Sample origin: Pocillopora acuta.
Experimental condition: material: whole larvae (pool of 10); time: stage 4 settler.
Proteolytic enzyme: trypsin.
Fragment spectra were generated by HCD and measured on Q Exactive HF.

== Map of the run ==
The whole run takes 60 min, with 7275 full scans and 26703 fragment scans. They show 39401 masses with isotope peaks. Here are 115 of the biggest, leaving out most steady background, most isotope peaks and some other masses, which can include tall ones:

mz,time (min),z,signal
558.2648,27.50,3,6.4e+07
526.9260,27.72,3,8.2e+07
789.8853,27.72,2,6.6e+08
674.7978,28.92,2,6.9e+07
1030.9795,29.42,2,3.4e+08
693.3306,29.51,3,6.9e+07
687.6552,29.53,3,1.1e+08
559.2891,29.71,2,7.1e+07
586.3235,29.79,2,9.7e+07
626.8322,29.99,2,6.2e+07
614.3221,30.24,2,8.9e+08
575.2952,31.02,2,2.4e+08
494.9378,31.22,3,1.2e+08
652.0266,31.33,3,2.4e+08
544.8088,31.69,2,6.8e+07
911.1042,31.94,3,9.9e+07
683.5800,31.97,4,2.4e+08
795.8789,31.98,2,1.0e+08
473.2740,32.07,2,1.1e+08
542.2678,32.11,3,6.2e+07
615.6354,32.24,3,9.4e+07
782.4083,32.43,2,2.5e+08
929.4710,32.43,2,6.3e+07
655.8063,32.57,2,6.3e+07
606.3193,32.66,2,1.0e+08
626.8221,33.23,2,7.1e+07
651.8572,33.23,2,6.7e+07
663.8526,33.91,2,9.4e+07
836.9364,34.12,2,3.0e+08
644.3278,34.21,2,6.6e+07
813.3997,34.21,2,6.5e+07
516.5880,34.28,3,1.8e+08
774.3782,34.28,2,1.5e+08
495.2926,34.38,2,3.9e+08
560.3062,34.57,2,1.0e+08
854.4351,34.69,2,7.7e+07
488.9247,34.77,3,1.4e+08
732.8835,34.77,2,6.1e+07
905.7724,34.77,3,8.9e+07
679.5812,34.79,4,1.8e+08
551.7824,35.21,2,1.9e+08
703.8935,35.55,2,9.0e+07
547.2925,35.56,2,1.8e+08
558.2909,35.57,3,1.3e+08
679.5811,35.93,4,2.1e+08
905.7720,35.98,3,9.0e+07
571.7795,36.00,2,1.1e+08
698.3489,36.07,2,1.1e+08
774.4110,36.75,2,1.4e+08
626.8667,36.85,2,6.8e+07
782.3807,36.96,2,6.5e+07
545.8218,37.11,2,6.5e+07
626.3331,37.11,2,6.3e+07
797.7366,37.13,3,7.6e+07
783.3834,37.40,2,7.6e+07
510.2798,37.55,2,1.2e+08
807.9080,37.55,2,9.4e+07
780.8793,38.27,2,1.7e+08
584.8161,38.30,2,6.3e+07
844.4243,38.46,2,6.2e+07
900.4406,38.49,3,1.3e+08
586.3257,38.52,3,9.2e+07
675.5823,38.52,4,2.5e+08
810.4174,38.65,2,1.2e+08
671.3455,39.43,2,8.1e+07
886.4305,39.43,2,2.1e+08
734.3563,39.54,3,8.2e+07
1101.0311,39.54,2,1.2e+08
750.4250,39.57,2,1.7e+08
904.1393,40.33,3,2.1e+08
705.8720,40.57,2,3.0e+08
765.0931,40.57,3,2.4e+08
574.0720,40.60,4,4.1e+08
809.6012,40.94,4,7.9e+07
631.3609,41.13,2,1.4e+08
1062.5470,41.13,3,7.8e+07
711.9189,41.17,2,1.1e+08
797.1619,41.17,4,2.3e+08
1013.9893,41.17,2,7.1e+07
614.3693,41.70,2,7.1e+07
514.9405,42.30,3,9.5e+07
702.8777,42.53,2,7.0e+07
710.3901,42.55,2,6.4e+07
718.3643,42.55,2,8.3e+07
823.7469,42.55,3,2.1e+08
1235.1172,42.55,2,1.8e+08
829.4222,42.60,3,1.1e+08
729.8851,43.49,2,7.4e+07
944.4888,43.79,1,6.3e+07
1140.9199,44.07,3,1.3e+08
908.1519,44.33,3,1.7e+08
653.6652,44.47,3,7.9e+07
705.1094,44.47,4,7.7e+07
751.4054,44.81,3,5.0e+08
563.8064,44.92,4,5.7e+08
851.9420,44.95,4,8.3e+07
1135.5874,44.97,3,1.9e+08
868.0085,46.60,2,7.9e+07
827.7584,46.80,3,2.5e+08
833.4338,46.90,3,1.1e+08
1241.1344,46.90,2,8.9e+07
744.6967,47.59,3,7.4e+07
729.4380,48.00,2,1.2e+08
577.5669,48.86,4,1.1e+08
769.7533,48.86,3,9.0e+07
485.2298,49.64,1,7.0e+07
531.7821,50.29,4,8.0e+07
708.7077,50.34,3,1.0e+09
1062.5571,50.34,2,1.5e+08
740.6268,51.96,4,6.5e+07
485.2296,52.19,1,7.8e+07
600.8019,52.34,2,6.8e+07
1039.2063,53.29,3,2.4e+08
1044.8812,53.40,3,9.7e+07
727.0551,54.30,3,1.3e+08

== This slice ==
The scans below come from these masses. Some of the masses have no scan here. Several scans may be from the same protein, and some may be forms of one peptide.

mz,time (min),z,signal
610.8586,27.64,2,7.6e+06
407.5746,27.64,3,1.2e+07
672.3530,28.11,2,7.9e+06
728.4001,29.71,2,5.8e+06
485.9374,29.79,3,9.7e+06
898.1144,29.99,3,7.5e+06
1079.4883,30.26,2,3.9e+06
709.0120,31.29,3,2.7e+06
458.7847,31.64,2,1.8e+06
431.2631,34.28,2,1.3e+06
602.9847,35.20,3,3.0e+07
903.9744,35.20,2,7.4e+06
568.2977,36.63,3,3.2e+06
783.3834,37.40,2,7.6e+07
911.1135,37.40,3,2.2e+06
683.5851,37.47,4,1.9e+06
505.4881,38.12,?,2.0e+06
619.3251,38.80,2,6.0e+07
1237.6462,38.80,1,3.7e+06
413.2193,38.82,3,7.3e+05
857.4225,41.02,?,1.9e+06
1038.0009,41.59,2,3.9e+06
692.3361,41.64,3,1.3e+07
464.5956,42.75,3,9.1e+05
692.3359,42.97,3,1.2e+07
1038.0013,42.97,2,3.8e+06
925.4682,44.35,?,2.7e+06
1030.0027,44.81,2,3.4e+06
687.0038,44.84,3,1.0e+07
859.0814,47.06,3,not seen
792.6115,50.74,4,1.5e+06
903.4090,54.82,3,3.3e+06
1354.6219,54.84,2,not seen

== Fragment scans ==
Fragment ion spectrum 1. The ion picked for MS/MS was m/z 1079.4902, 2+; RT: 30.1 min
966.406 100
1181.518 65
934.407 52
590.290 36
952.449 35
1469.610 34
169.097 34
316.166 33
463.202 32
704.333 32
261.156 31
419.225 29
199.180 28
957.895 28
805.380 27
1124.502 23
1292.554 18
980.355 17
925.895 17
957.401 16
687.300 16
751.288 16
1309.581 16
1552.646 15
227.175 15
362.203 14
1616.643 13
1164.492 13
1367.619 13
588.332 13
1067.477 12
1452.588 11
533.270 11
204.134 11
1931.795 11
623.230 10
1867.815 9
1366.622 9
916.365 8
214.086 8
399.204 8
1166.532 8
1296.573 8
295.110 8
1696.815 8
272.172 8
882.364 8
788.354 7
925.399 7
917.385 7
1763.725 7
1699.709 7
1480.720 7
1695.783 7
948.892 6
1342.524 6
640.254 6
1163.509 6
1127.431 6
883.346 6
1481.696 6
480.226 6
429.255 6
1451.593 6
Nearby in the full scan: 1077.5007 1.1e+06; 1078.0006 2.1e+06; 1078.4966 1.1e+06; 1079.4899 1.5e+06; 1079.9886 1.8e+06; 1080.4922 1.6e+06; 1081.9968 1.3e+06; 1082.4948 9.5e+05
Top candidate: IIPSFMC(+57.02)QGGDFTNGNGTGGK
How sure: 75%
Runners-up: another sequence or form (25%)
Fragment annotation:
  199.180 a_2
  204.134 y_2
  227.175 b_2
  261.156 y_3
  362.203 y_4
  419.225 y_5
  463.202 internal PSFM
  533.270 y_6
  590.290 y_7
  623.230 internal PSFMC(+57.02)
  687.300 y_8-NH3
  704.333 y_8
  751.288 internal PSFMC(+57.02)Q
  788.354 y_9-NH3
  805.380 y_9
  952.449 y_10
  957.401 y_19-H2O(2+)
  957.895 y_19-NH3(2+)
  966.406 y_19(2+)
  1067.477 y_11
  1124.502 y_12
  1163.509 y_13-H2O
  1164.492 y_13-NH3
  1181.518 y_13
  1292.554 y_14-NH3
  1309.581 y_14
  1451.593 y_15-H2O
  1452.588 y_15-NH3
  1469.610 y_15
  1931.795 y_19

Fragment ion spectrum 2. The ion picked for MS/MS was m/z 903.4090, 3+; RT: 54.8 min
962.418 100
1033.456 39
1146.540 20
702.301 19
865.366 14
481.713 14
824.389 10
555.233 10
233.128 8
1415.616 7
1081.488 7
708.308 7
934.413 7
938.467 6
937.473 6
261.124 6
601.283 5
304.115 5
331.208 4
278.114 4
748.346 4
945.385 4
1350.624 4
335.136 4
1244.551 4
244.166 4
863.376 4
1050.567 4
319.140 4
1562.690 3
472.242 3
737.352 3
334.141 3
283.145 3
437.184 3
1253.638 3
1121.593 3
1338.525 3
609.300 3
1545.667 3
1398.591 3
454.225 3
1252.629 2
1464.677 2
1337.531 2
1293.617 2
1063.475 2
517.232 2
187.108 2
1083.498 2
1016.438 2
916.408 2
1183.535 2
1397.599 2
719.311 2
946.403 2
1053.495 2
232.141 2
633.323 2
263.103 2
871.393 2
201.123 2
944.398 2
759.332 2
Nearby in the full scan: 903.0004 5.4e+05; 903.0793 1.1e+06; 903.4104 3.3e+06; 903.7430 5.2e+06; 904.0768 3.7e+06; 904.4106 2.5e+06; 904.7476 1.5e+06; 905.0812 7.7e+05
Top candidate: DDKLEFDAFYNGFLAPYFGC(+57.02)YR
How sure: 99%
Runners-up: none close
Fragment annotation:
  233.128 internal PY-CO
  261.124 internal PY
  263.103 internal FD
  278.114 internal YN
  319.140 internal NGF
  334.141 internal FDA
  335.136 internal YNG
  454.225 b_4-H2O
  472.242 b_4
  481.713 y_7(2+)
  517.232 y_8(2+)
  555.233 y_4
  601.283 b_5
  702.301 y_5
  708.308 b_12(2+)
  748.346 b_6
  863.376 b_7
  865.366 y_6
  916.408 b_8-H2O
  934.413 b_8
  945.385 y_7-NH3
  962.418 y_7
  1016.438 y_8-NH3
  1033.456 y_8
  1053.495 a_9
  1063.475 b_9-H2O
  1081.488 b_9
  1146.540 y_9
  1244.551 b_10
  1293.617 y_10
  1350.624 y_11
  1397.599 b_12-H2O
  1398.591 b_12-NH3
  1415.616 b_12
  1464.677 y_12
  1545.667 b_13-NH3
  1562.690 b_13

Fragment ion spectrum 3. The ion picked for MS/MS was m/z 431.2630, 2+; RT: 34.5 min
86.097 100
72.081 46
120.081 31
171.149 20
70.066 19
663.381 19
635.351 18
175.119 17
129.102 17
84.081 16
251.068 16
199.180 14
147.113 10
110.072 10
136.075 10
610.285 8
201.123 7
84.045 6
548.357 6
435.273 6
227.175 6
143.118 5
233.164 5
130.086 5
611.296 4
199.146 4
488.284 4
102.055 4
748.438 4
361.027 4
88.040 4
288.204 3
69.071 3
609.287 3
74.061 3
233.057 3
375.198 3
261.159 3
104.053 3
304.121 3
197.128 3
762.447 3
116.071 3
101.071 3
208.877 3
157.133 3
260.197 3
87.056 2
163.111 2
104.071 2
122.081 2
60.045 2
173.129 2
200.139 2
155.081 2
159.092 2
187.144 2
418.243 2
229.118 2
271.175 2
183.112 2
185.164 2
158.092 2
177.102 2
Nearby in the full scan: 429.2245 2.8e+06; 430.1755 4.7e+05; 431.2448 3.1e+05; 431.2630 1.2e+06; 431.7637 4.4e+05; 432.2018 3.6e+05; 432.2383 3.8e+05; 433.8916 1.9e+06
Top candidate: ILFLAER
How sure: 98%
Runners-up: none close
Fragment annotation:
  84.045 E-H2O immonium
  86.097 L/I immonium
  102.055 E immonium
  120.081 F immonium
  158.092 y_1-NH3
  175.119 y_1
  199.180 a_2
  227.175 b_2
  375.198 y_3
  488.284 y_4
  635.351 y_5
  748.438 y_6

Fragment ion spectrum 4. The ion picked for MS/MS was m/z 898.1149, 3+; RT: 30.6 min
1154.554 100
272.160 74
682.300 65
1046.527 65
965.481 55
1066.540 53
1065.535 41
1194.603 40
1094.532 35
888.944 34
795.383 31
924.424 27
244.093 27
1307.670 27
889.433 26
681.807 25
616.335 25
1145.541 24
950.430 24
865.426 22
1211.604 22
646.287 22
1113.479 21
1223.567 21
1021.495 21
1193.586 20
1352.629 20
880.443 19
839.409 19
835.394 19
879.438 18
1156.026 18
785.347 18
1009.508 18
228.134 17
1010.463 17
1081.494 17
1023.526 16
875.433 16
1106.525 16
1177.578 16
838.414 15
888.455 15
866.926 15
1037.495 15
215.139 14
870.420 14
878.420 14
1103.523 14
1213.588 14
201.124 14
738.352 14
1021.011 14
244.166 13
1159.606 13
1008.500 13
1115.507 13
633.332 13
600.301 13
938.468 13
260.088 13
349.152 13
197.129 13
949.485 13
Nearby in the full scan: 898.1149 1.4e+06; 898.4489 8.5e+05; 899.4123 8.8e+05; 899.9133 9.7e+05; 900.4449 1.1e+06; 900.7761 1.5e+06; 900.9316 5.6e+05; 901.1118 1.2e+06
Top candidate: TGLIPSNYVGEHTESVENPLHEAAK
How sure: 50%
Runners-up: another sequence or form (50%)
Fragment annotation:
  201.124 y_2-NH3
  244.166 a_3
  272.160 b_3
  865.426 y_16-H2O(2+)
  1008.500 y_9
  1145.541 y_21-H2O(2+)
  1154.554 y_21(2+)
  1177.578 y_11-NH3
  1193.586 b_22-H2O(2+)
  1194.603 y_11
  1352.629 b_13-NH3

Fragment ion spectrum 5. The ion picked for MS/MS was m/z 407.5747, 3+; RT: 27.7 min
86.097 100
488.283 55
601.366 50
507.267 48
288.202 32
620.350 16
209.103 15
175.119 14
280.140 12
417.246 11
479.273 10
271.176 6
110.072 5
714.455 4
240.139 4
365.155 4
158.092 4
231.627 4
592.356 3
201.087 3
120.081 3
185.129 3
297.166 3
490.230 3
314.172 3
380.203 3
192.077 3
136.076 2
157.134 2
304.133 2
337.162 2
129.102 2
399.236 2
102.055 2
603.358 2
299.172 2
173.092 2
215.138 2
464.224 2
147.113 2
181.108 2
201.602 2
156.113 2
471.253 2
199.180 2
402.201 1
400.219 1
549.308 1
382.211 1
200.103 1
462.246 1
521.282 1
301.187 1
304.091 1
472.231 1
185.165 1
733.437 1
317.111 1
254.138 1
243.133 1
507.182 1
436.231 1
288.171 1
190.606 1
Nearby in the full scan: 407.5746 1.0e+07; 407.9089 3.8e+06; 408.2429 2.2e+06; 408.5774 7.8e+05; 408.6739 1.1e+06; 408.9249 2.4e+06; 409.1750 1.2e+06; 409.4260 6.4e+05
Top candidate: AHAQVLIAEIR
How sure: 99%
Runners-up: none close
Fragment annotation:
  86.097 L/I immonium
  102.055 E immonium
  110.072 H immonium
  157.134 internal IA-CO
  158.092 y_1-NH3
  173.092 internal AE-CO
  175.119 y_1
  181.108 a_2
  185.129 internal IA
  200.103 internal AQ
  201.087 internal AE
  209.103 b_2
  215.138 internal EI-CO
  243.133 internal EI
  254.138 b_5(2+)
  271.176 y_2-NH3
  280.140 b_3
  288.202 y_2
  299.172 internal AQV
  301.187 y_5(2+)
  314.172 internal IAE
  337.162 internal HAQ
  399.236 y_3-H2O
  400.219 y_3-NH3
  417.246 y_3
  436.231 internal HAQV
  471.253 y_4-NH3
  479.273 a_5
  488.283 y_4
  507.267 b_5
  592.356 a_6
  601.366 y_5
  620.350 b_6
  714.455 y_6
  733.437 b_7

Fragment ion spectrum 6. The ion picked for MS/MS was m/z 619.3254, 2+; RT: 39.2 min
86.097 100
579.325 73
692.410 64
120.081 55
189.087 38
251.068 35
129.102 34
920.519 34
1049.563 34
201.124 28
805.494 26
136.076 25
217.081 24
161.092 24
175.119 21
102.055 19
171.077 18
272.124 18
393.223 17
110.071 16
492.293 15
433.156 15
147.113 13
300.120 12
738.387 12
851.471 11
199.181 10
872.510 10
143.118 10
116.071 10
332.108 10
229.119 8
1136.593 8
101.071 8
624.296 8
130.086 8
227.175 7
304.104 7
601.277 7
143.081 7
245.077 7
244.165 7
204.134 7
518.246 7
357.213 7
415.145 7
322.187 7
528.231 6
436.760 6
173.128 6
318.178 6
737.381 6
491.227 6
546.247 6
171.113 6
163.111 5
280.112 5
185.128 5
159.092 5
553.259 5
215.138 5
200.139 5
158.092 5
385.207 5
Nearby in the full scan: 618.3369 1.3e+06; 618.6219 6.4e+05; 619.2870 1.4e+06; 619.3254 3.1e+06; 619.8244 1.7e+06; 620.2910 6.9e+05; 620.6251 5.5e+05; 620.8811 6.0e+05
Top candidate: TSEDLLSVAFR
How sure: 99%
Runners-up: none close
Fragment annotation:
  86.097 L/I immonium
  102.055 E immonium
  120.081 F immonium
  143.118 internal VA-CO
  158.092 y_1-NH3
  161.092 a_2
  171.077 b_2-H2O
  171.113 internal VA
  173.128 internal LS-CO
  175.119 y_1
  189.087 b_2
  199.181 internal LL-CO
  201.124 internal LS
  217.081 internal SE
  227.175 internal LL
  229.119 internal DL
  245.077 internal ED
  300.120 b_3-H2O
  322.187 y_2
  332.108 internal SED
  393.223 y_3
  415.145 b_4-H2O
  433.156 b_4
  492.293 y_4
  528.231 b_5-H2O
  579.325 y_5
  692.410 y_6
  805.494 y_7
  920.519 y_8
  1049.563 y_9
  1136.593 y_10

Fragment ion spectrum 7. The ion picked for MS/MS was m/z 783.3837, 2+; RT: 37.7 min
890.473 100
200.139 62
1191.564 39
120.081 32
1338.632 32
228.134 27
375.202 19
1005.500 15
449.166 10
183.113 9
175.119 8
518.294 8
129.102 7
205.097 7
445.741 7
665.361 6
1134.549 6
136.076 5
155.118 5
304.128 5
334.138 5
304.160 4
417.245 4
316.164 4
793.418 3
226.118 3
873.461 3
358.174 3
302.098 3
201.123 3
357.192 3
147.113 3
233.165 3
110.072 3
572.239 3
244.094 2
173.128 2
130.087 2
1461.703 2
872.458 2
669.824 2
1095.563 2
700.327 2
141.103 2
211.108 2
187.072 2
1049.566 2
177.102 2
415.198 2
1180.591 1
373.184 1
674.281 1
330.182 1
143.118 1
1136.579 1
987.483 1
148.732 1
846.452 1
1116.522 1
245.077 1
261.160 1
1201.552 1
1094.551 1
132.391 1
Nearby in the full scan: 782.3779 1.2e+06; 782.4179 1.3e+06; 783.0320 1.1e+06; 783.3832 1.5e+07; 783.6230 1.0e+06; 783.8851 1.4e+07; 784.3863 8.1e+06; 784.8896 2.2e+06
Top candidate: NLFGEDPQFTIER
How sure: 99%
Runners-up: none close
Fragment annotation:
  120.081 F immonium
  175.119 y_1
  177.102 internal FG-CO
  187.072 internal GE
  200.139 a_2
  205.097 internal FG
  211.108 b_2-NH3
  226.118 internal PQ
  228.134 b_2
  233.165 internal LF-CO
  245.077 internal ED
  261.160 internal LF
  302.098 internal GED
  304.160 y_2
  334.138 internal FGE
  357.192 b_3-H2O
  358.174 b_3-NH3
  373.184 internal PQF
  375.202 b_3
  415.198 b_4-NH3
  417.245 y_3
  445.741 y_7(2+)
  449.166 internal FGED
  518.294 y_4
  665.361 y_5
  669.824 y_11(2+)
  793.418 y_6
  872.458 y_7-H2O
  890.473 y_7
  987.483 y_8-H2O
  1005.500 y_8
  1116.522 y_9-H2O
  1134.549 y_9
  1191.564 y_10
  1338.632 y_11

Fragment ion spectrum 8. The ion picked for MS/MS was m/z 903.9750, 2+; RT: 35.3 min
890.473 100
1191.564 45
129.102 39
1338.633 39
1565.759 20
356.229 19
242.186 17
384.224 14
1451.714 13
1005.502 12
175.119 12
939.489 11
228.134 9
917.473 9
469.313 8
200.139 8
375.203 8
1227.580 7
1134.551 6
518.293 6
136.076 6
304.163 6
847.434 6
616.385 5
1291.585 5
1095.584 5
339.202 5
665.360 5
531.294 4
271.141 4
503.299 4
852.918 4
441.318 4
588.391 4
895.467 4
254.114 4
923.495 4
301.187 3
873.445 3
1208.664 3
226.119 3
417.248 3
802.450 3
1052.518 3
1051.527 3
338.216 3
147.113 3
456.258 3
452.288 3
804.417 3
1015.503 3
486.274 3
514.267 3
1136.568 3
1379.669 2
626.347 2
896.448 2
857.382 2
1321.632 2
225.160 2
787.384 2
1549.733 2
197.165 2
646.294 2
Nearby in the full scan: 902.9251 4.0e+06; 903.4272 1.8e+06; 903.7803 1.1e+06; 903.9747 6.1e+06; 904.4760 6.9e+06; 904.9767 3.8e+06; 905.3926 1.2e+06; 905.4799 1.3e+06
Against scan 7, this peptide measures about 241.18 Da heavier. The peaks in common include scan 7's y_3, y_4, y_5, y_7, y_8, y_9, y_10 and y_11. Shifted by that mass: scan 7's b_2 to 469.313 (b_4 here), b_3 to 616.385 (b_5 here).
Top candidate: LKNLFGEDPQFTIER
How sure: 99%
Runners-up: none close
Fragment annotation:
  175.119 y_1
  200.139 internal NL-CO
  225.160 b_2-NH3
  226.119 internal PQ
  228.134 internal NL
  242.186 b_2
  304.163 y_2
  338.216 b_3-H2O
  339.202 b_3-NH3
  356.229 b_3
  375.203 internal NLF
  417.248 y_3
  441.318 a_4
  452.288 b_4-NH3
  469.313 b_4
  503.299 internal KNLF
  518.293 y_4
  588.391 a_5
  616.385 b_5
  665.360 y_5
  802.450 b_7
  847.434 y_14(2+)
  873.445 y_7-NH3
  890.473 y_7
  895.467 precursor-NH3(2+)
  917.473 b_8
  1005.502 y_8
  1134.551 y_9
  1191.564 y_10
  1338.633 y_11
  1451.714 y_12
  1565.759 y_13

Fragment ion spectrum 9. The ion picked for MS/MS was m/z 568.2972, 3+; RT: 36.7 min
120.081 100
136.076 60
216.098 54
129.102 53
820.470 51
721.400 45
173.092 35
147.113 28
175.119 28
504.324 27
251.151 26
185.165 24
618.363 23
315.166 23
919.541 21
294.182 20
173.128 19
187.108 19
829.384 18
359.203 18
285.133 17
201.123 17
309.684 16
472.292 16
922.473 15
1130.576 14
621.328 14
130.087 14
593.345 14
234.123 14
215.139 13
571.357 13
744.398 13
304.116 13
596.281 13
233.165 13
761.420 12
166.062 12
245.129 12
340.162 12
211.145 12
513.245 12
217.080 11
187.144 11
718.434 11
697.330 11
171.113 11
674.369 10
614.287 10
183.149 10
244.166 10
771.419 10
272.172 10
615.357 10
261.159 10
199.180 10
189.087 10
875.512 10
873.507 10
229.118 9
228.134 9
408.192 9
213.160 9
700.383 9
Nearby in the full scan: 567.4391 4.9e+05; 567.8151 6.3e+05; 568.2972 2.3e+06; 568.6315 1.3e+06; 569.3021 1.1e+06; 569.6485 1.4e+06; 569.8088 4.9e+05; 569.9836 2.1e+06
Top candidate: HFLDTTNLQEPLFK
How sure: 99%
Runners-up: none close
Fragment annotation:
  120.081 F immonium
  129.102 y_1-H2O
  130.087 y_1-NH3
  147.113 y_1
  285.133 b_2
  294.182 y_2
  504.324 y_4
  513.245 b_4
  596.281 b_5-H2O
  697.330 b_6-H2O
  744.398 y_6-NH3
  761.420 y_6
  829.384 b_7

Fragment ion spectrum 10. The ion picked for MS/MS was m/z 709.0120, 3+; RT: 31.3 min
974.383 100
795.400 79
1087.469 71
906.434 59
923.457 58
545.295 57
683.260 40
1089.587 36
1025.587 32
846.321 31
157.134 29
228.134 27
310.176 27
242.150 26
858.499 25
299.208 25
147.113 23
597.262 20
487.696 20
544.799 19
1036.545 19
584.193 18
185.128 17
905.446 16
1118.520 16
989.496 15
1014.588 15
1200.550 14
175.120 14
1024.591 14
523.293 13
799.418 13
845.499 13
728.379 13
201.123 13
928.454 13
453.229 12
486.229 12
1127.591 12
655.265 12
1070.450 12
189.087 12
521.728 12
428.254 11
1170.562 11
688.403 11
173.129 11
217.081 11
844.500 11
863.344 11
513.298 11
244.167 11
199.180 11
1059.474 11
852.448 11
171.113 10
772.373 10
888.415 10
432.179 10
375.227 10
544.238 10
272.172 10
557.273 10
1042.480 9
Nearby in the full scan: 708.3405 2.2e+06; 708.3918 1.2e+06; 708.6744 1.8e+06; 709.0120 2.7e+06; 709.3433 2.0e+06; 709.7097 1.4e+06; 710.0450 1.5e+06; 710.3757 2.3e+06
Top candidate: no peptide assigned
Some peaks fit a peptide that may have been co-isolated: KPC(+57.02)QTIAENAGVEAALVVEK (3+), giving y_1 147.113, y_3 375.227, b_6 728.379, b_7 799.418, y_8 858.499, b_8 928.454, y_10 1014.588, b_11 1170.562

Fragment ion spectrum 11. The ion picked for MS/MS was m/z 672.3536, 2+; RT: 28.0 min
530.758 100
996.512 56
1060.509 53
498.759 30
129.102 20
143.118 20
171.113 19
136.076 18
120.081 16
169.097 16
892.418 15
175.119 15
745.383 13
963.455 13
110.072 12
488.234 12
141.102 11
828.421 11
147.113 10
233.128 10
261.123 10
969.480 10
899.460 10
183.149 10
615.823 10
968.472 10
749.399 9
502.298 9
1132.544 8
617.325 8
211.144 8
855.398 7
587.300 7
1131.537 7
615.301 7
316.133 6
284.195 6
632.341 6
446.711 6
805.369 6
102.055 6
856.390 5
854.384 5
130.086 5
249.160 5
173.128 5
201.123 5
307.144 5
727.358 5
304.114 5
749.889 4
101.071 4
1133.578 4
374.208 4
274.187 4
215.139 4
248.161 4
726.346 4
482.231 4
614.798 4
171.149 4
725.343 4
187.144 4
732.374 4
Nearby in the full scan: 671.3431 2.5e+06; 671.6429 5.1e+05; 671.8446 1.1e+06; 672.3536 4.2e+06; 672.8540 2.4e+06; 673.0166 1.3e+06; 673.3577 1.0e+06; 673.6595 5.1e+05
Top candidate: GLIPAM(+15.99)QDEVVR
How sure: 99%
Runners-up: none close
Fragment annotation:
  101.071 Q immonium
  102.055 E immonium
  143.118 a_2
  171.113 b_2
  175.119 y_1
  274.187 y_2
  284.195 b_3
  316.133 internal PAM(+15.99)
  446.711 y_7(2+)
  482.231 y_8(2+)
  498.759 y_9-CH4SO(2+)
  502.298 y_4
  530.758 y_9(2+)
  587.300 y_10(2+)
  617.325 y_5
  745.383 y_6
  828.421 y_7-CH4SO
  892.418 y_7
  899.460 y_8-CH4SO
  963.455 y_8
  996.512 y_9-CH4SO
  1060.509 y_9

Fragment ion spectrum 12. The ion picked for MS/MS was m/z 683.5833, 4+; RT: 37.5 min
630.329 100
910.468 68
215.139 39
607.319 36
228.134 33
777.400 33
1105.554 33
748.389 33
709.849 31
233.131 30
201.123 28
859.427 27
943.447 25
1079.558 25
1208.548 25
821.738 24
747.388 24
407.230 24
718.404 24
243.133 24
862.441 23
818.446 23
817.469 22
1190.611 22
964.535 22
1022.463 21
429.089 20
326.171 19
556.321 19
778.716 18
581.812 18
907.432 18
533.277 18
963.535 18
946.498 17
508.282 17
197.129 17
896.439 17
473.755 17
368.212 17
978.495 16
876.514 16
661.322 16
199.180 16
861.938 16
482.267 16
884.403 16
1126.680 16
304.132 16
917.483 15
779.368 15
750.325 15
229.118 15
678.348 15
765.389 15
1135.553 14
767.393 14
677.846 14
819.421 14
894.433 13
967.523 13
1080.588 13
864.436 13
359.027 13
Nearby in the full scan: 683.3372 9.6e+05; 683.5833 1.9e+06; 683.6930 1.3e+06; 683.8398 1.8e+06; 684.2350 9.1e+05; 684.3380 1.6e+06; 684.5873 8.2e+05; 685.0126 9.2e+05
Top candidate: KEILHNIDPIDAYWDSHFEPYK selected as M+1
How sure: 85%
Runners-up: another sequence or form (15%)
Fragment annotation:
  368.212 b_6(2+)
  407.230 y_3
  473.755 b_8-NH3(2+)
  482.267 b_8(2+)
  884.403 y_14(2+)
  907.432 y_7
  946.498 b_8-NH3
  963.535 b_8
  964.535 b_8 isotope
  1022.463 y_8
  1208.548 y_9

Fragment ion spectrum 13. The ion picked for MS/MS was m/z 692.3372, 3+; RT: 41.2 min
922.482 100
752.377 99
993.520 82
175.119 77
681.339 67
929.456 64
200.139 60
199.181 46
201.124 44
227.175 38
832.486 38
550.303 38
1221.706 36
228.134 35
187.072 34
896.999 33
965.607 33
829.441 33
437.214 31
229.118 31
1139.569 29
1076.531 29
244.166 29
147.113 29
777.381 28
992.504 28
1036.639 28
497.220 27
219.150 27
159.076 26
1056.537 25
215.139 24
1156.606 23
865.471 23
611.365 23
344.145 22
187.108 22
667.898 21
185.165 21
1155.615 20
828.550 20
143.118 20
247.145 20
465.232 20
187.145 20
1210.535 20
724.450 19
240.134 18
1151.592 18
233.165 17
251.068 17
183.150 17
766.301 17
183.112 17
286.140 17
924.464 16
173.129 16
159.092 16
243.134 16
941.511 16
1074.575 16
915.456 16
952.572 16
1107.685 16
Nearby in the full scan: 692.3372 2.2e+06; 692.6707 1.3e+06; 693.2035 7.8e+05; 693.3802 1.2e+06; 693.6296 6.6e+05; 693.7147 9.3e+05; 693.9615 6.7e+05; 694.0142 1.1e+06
Top candidate: NIKEEYM(+15.99)SAAGLAMLFDR
How sure: 99%
Runners-up: none close
Fragment annotation:
  175.119 y_1
  200.139 a_2
  228.134 b_2
  437.214 y_3
  497.220 b_8-H2O(2+)
  550.303 y_4
  681.339 y_5
  752.377 y_6
  777.381 b_6
  922.482 y_8
  993.520 y_9
  1151.592 y_11
  1210.535 b_11

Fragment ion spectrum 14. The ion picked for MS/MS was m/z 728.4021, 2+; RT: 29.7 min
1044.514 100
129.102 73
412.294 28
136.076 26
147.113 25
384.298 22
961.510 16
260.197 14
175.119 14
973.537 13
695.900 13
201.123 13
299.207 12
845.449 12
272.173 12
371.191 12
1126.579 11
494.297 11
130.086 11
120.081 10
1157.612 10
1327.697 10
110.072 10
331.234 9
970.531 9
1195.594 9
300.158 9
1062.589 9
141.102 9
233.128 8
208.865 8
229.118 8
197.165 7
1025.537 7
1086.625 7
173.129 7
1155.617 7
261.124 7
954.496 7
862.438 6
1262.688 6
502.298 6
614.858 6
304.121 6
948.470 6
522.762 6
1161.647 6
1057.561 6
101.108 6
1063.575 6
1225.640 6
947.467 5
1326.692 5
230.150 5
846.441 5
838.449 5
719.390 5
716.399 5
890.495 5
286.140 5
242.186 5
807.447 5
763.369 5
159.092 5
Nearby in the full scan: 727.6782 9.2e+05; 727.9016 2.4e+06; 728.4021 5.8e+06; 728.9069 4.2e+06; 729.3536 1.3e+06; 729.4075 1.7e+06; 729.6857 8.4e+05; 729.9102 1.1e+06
Top candidate: KGLIPAMQDEVVR
How sure: 95%
Runners-up: none close
Fragment annotation:
  101.108 a_1
  175.119 y_1
  299.207 b_3
  384.298 a_4
  412.294 b_4
  502.298 y_4
  522.762 y_9(2+)
  719.390 precursor-H2O(2+)
  947.467 y_8
  948.470 y_8 isotope
  954.496 b_9
  1044.514 y_9
  1157.612 y_10
  1327.697 y_12
Likely also present: KTVTAM(+15.99)DVVYALK (2+), giving y_1 147.113, b_2 230.150, y_2 260.197, y_3 331.234, y_4 494.297, b_7 763.369, b_8 862.438, y_9 1025.537, y_10 1126.579, y_12 1326.692

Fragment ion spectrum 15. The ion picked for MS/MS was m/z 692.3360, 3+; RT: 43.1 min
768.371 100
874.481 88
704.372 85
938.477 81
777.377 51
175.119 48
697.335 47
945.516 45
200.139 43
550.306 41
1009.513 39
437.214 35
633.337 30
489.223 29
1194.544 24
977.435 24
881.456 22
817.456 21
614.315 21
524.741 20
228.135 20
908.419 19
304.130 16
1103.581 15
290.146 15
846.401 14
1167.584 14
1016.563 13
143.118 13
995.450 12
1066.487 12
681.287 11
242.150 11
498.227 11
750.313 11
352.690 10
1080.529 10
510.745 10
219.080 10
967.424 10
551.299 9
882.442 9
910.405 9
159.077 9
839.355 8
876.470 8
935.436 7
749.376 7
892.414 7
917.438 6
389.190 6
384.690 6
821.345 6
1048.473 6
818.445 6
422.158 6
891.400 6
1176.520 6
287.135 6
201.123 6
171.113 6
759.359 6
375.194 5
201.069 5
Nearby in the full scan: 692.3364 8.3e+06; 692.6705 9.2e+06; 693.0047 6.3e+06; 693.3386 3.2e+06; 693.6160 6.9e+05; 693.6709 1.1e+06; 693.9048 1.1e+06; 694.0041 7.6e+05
Same precursor as scan 13, but 2 min later. A modification may sit on another residue here, which would move the fragments between the two sites. Shared peaks include that scan's b_2, b_6, y_1 and y_3.
Top candidate: NIKEEYMSAAGLAM(+15.99)LFDR
How sure: 90%
Runners-up: NIKEEYMSAAGLSMLFDR (5%)
More than one sequence is compatible with the scan.
Fragment annotation under the best match:
  143.118 internal GL-CO
  159.077 internal SA
  171.113 internal GL
  175.119 y_1
  200.139 a_2
  201.069 internal MS-H2O
  219.080 internal MS
  228.135 b_2
  242.150 internal AGL
  287.135 internal SAAG
  290.146 y_2
  352.690 y_6-CH4SO(2+)
  384.690 y_6(2+)
  389.190 b_6(2+)
  422.158 internal EEY
  437.214 y_3
  489.223 b_8-H2O(2+)
  498.227 b_8(2+)
  524.741 b_9-H2O(2+)
  614.315 b_5
  633.337 y_5-CH4SO
  697.335 y_5
  704.372 y_6-CH4SO
  768.371 y_6
  777.377 b_6
  817.456 y_7-CH4SO
  874.481 y_8-CH4SO
  881.456 y_7
  891.400 b_7-NH3
  908.419 b_7
  938.477 y_8
  945.516 y_9-CH4SO
  977.435 b_8-H2O
  995.450 b_8
  1009.513 y_9
  1048.473 b_9-H2O
  1066.487 b_9
  1103.581 y_11-CH4SO
  1167.584 y_11
  1194.544 b_11

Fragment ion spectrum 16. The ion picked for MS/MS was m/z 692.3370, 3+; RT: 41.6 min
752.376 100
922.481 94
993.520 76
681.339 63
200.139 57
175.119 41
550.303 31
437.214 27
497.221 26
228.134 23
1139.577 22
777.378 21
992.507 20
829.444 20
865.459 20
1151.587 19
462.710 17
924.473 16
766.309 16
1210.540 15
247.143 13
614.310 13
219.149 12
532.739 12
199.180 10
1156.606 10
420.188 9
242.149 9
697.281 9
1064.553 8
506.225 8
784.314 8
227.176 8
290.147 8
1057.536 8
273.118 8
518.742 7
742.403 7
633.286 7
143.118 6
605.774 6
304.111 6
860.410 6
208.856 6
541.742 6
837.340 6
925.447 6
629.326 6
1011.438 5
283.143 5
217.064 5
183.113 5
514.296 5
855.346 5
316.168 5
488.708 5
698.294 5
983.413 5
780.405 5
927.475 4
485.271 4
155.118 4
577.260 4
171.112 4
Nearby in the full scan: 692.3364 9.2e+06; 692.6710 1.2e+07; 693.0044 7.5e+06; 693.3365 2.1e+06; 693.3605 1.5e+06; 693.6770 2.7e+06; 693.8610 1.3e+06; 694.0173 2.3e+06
Same precursor as scan 13 and at about the same time. Recurring here: that scan's y_1, y_3, y_4, y_5, y_6, y_8, y_9 and y_11.
Top candidate: NIKEEYM(+15.99)SAAGLAMLFDR
How sure: 99%
Runners-up: none close
Fragment annotation:
  143.118 internal GL-CO
  171.112 internal GL
  175.119 y_1
  200.139 a_2
  228.134 b_2
  242.149 internal AGL
  273.118 y_2-NH3
  290.147 y_2
  316.168 internal LAM
  420.188 y_3-NH3
  437.214 y_3
  462.710 b_7(2+)
  485.271 b_4
  497.221 b_8-H2O(2+)
  506.225 b_8(2+)
  532.739 b_9-H2O(2+)
  541.742 b_9(2+)
  550.303 y_4
  577.260 b_10(2+)
  605.774 b_11(2+)
  614.310 b_5
  681.339 y_5
  752.376 y_6
  777.378 b_6
  860.410 b_7-CH4SO
  865.459 y_7
  922.481 y_8
  993.520 y_9
  1011.438 b_8
  1064.553 y_10
  1151.587 y_11
  1210.540 b_11

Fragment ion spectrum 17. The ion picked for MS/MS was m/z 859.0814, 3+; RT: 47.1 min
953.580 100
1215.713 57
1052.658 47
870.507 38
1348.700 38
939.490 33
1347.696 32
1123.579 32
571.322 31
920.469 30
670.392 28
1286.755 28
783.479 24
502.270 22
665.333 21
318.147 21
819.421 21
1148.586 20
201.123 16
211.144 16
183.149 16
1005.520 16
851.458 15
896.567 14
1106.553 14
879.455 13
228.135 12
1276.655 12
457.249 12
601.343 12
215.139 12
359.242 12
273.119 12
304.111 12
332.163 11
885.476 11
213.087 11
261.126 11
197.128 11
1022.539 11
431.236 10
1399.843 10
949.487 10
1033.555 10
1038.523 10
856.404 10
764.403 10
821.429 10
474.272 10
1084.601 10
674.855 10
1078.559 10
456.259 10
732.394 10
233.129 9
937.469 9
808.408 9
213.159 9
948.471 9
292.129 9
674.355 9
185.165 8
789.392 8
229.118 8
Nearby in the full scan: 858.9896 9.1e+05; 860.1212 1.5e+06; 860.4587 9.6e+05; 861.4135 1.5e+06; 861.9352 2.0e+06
Top candidate: GSQYQIGENTFPDLHSIIDFYK selected as M+3
How sure: 35%
Runners-up: GSQYQ(+0.98)IGENTFPDLHSIIDFYK selected as M+2 (20%); GSQYQIGEN(+0.98)TFPDLHSIIDFYK selected as M+2 (20%); another sequence or form (25%)
A deamidated peptide is hard to tell from a heavier isotope of the unmodified one.
Fragment annotation under the best match:
  273.119 b_3
  457.249 y_3
  674.355 y_11(2+)
  674.855 y_11(2+) isotope
  885.476 y_7
  948.471 y_16(2+)
  1005.520 y_8-NH3
  1022.539 y_8
  1347.696 y_11
  1348.700 y_11 isotope

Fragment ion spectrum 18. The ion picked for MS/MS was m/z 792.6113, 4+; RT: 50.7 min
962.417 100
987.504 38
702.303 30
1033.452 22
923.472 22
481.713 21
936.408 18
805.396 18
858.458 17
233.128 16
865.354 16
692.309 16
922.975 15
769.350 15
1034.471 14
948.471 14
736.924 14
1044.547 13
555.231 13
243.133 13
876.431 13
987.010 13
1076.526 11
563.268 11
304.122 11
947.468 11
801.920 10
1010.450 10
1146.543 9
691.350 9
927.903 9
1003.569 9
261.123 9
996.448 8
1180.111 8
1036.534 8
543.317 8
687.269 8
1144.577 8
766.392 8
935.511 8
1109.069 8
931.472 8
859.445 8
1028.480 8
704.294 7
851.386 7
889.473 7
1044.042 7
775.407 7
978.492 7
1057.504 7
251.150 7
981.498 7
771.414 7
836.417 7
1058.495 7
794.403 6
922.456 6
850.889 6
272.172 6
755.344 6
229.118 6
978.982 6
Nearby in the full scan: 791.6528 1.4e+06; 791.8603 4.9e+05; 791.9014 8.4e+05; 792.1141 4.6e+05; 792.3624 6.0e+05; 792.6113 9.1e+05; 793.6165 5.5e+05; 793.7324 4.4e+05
Top candidate: DGQRDDKLEFDAFYNGFLAPYFGC(+57.02)YR selected as M+3
How sure: 60%
Runners-up: DGQRDDKLEFDAFYN(+0.98)GFLAPYFGC(+57.02)YR selected as M+2 (25%)
A deamidated peptide is hard to tell from a heavier isotope of the unmodified one.
Fragment annotation under the best match:
  481.713 y_7(2+)
  555.231 y_4
  687.269 b_6
  702.303 y_5
  769.350 b_13(2+)
  850.889 b_14(2+)
  851.386 b_14(2+) isotope
  865.354 y_6
  927.903 b_16-NH3(2+)
  936.408 b_16(2+)
  962.417 y_7
  1033.452 y_8
  1057.504 b_9
  1146.543 y_9

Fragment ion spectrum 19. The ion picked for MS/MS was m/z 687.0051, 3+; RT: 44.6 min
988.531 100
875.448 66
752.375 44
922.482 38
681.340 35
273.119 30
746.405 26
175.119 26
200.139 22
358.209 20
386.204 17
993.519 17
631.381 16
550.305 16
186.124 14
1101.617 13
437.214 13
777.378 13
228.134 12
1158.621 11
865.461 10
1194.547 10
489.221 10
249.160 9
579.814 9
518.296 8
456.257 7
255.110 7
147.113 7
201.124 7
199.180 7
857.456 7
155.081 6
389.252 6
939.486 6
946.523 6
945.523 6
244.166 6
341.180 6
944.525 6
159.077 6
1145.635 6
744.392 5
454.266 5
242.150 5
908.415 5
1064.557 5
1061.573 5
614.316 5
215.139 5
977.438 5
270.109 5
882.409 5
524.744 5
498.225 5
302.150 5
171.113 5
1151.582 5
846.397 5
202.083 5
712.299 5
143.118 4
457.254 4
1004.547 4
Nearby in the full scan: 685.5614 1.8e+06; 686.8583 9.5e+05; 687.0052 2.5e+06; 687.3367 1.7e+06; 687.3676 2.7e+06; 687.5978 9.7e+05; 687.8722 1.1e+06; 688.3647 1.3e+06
Relative to scan 15, this peptide measures about 15.99 Da lighter. The peaks in common include that scan's b_2, b_5, b_6, b_7, b_8(2+), b_11, y_1 and y_3. Shifted by that mass: that scan's y_5 to 681.340, y_6 to 752.375, y_7 to 865.461, y_8 to 922.482, y_9 to 993.519.
Top candidate: NIKEEYMSAAGLAMLFDR
How sure: 99%
Runners-up: none close
Fragment annotation:
  143.118 internal GL-CO
  159.077 internal SA
  171.113 internal GL
  175.119 y_1
  200.139 a_2
  228.134 b_2
  242.150 internal AGL
  273.119 y_2-NH3
  437.214 y_3
  489.221 b_8-H2O(2+)
  498.225 b_8(2+)
  524.744 b_9-H2O(2+)
  614.316 b_5
  681.340 y_5
  752.375 y_6
  777.378 b_6
  865.461 y_7
  908.415 b_7
  922.482 y_8
  977.438 b_8-H2O
  993.519 y_9
  1064.557 y_10
  1151.582 y_11
  1194.547 b_11
Likely also present: NVPGFLSSIYFK (2+), giving y_1 147.113, y_6 744.392, y_8 1004.547, y_9 1061.573, y_10 1158.621

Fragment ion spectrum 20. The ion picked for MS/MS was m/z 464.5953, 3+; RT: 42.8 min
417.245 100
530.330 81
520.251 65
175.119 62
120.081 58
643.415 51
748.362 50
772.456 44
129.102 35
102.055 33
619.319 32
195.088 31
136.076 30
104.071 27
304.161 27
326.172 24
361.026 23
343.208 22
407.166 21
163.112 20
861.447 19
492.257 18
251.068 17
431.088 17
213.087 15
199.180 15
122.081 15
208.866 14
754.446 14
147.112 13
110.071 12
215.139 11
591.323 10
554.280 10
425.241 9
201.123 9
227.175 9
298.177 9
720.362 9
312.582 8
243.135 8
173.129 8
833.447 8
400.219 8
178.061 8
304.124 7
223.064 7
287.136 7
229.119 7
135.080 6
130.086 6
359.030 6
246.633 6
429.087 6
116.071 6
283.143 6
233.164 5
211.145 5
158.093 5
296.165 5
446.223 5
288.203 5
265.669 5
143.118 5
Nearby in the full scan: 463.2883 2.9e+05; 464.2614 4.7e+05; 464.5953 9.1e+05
Top candidate: GHPDIVELLLER selected as M+1
How sure: 99%
Runners-up: none close
Fragment annotation:
  102.055 E immonium
  110.071 H immonium
  158.093 y_1-NH3
  175.119 y_1
  195.088 b_2
  199.180 internal LL-CO
  201.123 internal DI-CO
  213.087 internal PD
  215.139 internal EL-CO
  227.175 internal LL
  229.119 internal DI
  243.135 internal EL
  265.669 y_4(2+)
  287.136 y_2-NH3
  304.161 y_2
  326.172 internal PDI
  400.219 y_3-NH3
  407.166 b_4
  417.245 y_3
  425.241 internal PDIV
  492.257 a_5
  520.251 b_5
  530.330 y_4
  554.280 internal PDIVE
  591.323 a_6
  619.319 b_6
  643.415 y_5
  720.362 a_7
  748.362 b_7
  754.446 y_6-H2O
  772.456 y_6
  833.447 a_8
  861.447 b_8

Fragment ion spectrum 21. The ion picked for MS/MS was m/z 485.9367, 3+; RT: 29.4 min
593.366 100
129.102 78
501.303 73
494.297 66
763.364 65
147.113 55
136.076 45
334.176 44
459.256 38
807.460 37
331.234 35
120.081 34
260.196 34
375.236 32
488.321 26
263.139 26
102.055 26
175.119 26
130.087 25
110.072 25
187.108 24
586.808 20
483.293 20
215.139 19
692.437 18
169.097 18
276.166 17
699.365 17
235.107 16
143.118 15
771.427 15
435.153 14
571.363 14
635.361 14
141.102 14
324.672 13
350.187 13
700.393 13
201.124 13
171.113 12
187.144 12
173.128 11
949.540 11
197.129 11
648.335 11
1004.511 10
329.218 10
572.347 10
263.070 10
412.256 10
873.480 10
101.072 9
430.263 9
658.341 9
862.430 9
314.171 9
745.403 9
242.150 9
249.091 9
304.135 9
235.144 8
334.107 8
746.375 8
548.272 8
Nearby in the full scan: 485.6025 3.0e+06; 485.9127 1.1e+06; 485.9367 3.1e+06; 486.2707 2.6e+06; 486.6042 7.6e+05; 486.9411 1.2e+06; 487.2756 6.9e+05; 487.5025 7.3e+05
Top candidate: KTVTAM(+15.99)DVVYALK selected as M+1
How sure: 90%
Runners-up: none close
Fragment annotation:
  129.102 y_1-H2O
  130.087 y_1-NH3
  136.076 Y immonium
  147.113 y_1
  173.128 internal TV-CO
  201.124 internal TV
  235.107 internal YA
  235.144 internal VY-CO
  242.150 b_5-H2O(2+)
  260.196 y_2
  263.070 internal M(+15.99)D
  263.139 internal VY
  314.171 internal DVV
  324.672 b_6(2+)
  329.218 b_3
  331.234 y_3
  334.107 internal AM(+15.99)D
  334.176 internal VYA
  412.256 b_4-H2O
  430.263 b_4
  435.153 internal TAM(+15.99)D
  483.293 b_5-H2O
  494.297 y_4
  501.303 b_5
  593.366 y_5
  648.335 b_6
  692.437 y_6
  699.365 b_7-CH4SO
  763.364 b_7
  807.460 y_7
  862.430 b_8

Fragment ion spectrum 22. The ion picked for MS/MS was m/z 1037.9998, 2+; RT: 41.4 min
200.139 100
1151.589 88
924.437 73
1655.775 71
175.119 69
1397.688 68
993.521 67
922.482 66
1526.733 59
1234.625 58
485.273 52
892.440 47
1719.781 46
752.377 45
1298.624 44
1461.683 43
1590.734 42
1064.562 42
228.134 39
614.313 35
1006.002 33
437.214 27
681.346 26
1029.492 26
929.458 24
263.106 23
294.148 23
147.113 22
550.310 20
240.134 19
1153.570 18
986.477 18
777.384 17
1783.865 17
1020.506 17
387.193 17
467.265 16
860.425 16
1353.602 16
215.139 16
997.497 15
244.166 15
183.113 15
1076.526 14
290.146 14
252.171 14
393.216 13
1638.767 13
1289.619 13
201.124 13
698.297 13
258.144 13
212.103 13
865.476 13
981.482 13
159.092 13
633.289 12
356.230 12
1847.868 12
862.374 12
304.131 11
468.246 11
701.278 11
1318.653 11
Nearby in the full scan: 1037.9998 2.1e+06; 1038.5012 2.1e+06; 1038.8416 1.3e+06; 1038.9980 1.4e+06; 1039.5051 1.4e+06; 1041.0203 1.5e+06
Same neutral mass as scan 15, in a different charge state, but 2 min earlier. A modification may sit on another residue here, which would move the fragments between the two sites. Shared peaks include scan 15's b_2, b_5, b_6, y_1, y_2 and y_3.
Top candidate: NIKEEYM(+15.99)SAAGLAMLFDR
How sure: 99%
Runners-up: none close
Fragment annotation:
  175.119 y_1
  200.139 a_2
  228.134 b_2
  240.134 internal KE-H2O
  258.144 internal KE
  290.146 y_2
  356.230 b_3
  437.214 y_3
  467.265 b_4-H2O
  468.246 b_4-NH3
  485.273 b_4
  614.313 b_5
  681.346 y_5
  752.377 y_6
  777.384 b_6
  892.440 y_16-CH4SO(2+)
  922.482 y_8
  924.437 y_16(2+)
  993.521 y_9
  1006.002 precursor-CH4SO(2+)
  1029.492 precursor-NH3(2+)
  1064.562 y_10
  1151.589 y_11
  1234.625 y_12-CH4SO
  1298.624 y_12
  1397.688 y_13-CH4SO
  1461.683 y_13
  1526.733 y_14-CH4SO
  1590.734 y_14
  1638.767 b_15
  1655.775 y_15-CH4SO
  1719.781 y_15
  1783.865 y_16-CH4SO
  1847.868 y_16

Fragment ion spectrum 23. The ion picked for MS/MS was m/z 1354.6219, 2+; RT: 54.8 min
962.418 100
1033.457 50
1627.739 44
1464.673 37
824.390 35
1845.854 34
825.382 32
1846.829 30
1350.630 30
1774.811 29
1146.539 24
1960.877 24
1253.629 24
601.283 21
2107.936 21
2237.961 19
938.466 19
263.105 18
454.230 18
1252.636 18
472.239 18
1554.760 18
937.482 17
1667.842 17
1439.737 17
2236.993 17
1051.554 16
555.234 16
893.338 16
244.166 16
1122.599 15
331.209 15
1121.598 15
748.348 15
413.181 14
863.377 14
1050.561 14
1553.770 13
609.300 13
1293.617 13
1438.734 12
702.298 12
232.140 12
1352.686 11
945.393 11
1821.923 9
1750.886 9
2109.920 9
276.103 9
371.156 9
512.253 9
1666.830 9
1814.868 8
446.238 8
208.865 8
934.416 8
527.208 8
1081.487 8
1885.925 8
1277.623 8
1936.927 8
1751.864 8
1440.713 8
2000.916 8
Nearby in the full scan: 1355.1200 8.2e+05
The same neutral mass as scan 2, at another charge and at about the same time. Shared peaks include scan 2's y_4, y_5, y_7, y_8, y_9, y_10, y_11 and y_12.
Top candidate: DDKLEFDAFYNGFLAPYFGC(+57.02)YR
How sure: 90%
Runners-up: none close
Fragment annotation:
  454.230 b_4-H2O
  472.239 b_4
  555.234 y_4
  601.283 b_5
  702.298 y_5
  748.348 b_6
  863.377 b_7
  934.416 b_8
  945.393 y_7-NH3
  962.418 y_7
  1033.457 y_8
  1081.487 b_9
  1146.539 y_9
  1293.617 y_10
  1350.630 y_11
  1464.673 y_12
  1627.739 y_13
  1774.811 y_14
  1845.854 y_15
  1960.877 y_16
  2107.936 y_17
  2236.993 y_18
Likely also present: SVGADNYDAM(+15.99)LDSVMALISQYDVGR (2+), giving y_2 232.140, y_3 331.209, y_4 446.238, y_5 609.300, y_7 824.390, y_9 1050.561, y_10 1121.598, y_11 1252.636, y_13 1438.734, y_14 1553.770

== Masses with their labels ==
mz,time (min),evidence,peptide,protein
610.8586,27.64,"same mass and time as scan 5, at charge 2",AHAQVLIAEIR,EF-hand domain-containing protein (A0A3M6TE70)
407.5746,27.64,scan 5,AHAQVLIAEIR,EF-hand domain-containing protein (A0A3M6TE70)
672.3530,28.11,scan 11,GLIPAM(+15.99)QDEVVR,EF-hand domain-containing protein (A0A3M6TE70)
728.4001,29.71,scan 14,KGLIPAMQDEVVR,EF-hand domain-containing protein (A0A3M6TE70)
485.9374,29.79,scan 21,KTVTAM(+15.99)DVVYALK selected as M+1,Histone H4 (A0AAU9X4D2)
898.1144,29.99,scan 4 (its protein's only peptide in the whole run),TGLIPSNYVGEHTESVENPLHEAAK (only a guess),"Osteoclast-stimulating factor 1 (A0A3M6TV13), if the peptide is right (rests on one peptide)"
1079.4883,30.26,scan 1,IIPSFMC(+57.02)QGGDFTNGNGTGGK (uncertain),-
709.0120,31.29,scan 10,unassigned,-
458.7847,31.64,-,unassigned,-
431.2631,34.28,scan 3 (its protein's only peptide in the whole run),ILFLAER,Uncharacterized protein (A0AAU9XW69) (rests on one peptide)
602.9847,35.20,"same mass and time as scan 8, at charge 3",LKNLFGEDPQFTIER,EF-hand domain-containing protein (A0A3M6TE70)
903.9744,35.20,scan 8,LKNLFGEDPQFTIER,EF-hand domain-containing protein (A0A3M6TE70)
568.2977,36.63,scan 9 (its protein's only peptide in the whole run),HFLDTTNLQEPLFK,Crk-like protein (A0A3M6UF66) (rests on one peptide)
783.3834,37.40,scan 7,NLFGEDPQFTIER,EF-hand domain-containing protein (A0A3M6TE70)
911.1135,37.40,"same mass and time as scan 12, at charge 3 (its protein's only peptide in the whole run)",KEILHNIDPIDAYWDSHFEPYK selected as M+1,Sulfatase N-terminal domain-containing protein (A0AAU9VWK4) (rests on one peptide)
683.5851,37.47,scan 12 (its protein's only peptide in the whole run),KEILHNIDPIDAYWDSHFEPYK selected as M+1,Sulfatase N-terminal domain-containing protein (A0AAU9VWK4) (rests on one peptide)
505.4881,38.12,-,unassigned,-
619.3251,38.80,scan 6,TSEDLLSVAFR,EF-hand domain-containing protein (A0A3M6TE70)
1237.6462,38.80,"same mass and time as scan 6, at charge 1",TSEDLLSVAFR,EF-hand domain-containing protein (A0A3M6TE70)
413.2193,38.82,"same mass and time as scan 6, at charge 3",TSEDLLSVAFR,EF-hand domain-containing protein (A0A3M6TE70)
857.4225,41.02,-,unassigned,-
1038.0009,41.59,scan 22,NIKEEYM(+15.99)SAAGLAMLFDR,EF-hand domain-containing protein (A0A3M6TE70)
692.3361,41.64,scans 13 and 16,NIKEEYM(+15.99)SAAGLAMLFDR,EF-hand domain-containing protein (A0A3M6TE70)
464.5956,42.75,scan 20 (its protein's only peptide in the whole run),GHPDIVELLLER selected as M+1,Osteoclast-stimulating factor 1 (A0A3M6TV13) (rests on one peptide)
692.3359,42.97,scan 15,NIKEEYMSAAGLAM(+15.99)LFDR,EF-hand domain-containing protein (A0A3M6TE70)
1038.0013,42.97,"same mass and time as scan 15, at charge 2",NIKEEYMSAAGLAM(+15.99)LFDR,EF-hand domain-containing protein (A0A3M6TE70)
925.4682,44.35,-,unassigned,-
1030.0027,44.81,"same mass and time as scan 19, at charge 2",NIKEEYMSAAGLAMLFDR,EF-hand domain-containing protein (A0A3M6TE70)
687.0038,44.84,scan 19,NIKEEYMSAAGLAMLFDR,EF-hand domain-containing protein (A0A3M6TE70)
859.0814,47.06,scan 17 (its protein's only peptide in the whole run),GSQYQIGENTFPDLHSIIDFYK selected as M+3 (only a guess),"Crk-like protein (A0A3M6UF66), if the peptide is right (rests on one peptide)"
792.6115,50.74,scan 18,DGQRDDKLEFDAFYNGFLAPYFGC(+57.02)YR selected as M+3 (uncertain),EF-hand domain-containing protein (A0A3M6TE70)
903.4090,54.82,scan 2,DDKLEFDAFYNGFLAPYFGC(+57.02)YR,EF-hand domain-containing protein (A0A3M6TE70)
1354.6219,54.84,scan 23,DDKLEFDAFYNGFLAPYFGC(+57.02)YR,EF-hand domain-containing protein (A0A3M6TE70)

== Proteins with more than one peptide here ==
- Scans 2, 5, 6, 7, 8, 11, 13, 14, 15, 16, 18, 19, 22 and 23: 9 peptides of EF-hand domain-containing protein (pdam_00003990, A0A3M6TE70, Pocillopora damicornis). These scans cover residues 399-413, 428-445, 466-476, 486-511 and 551-574 of its 583 residues.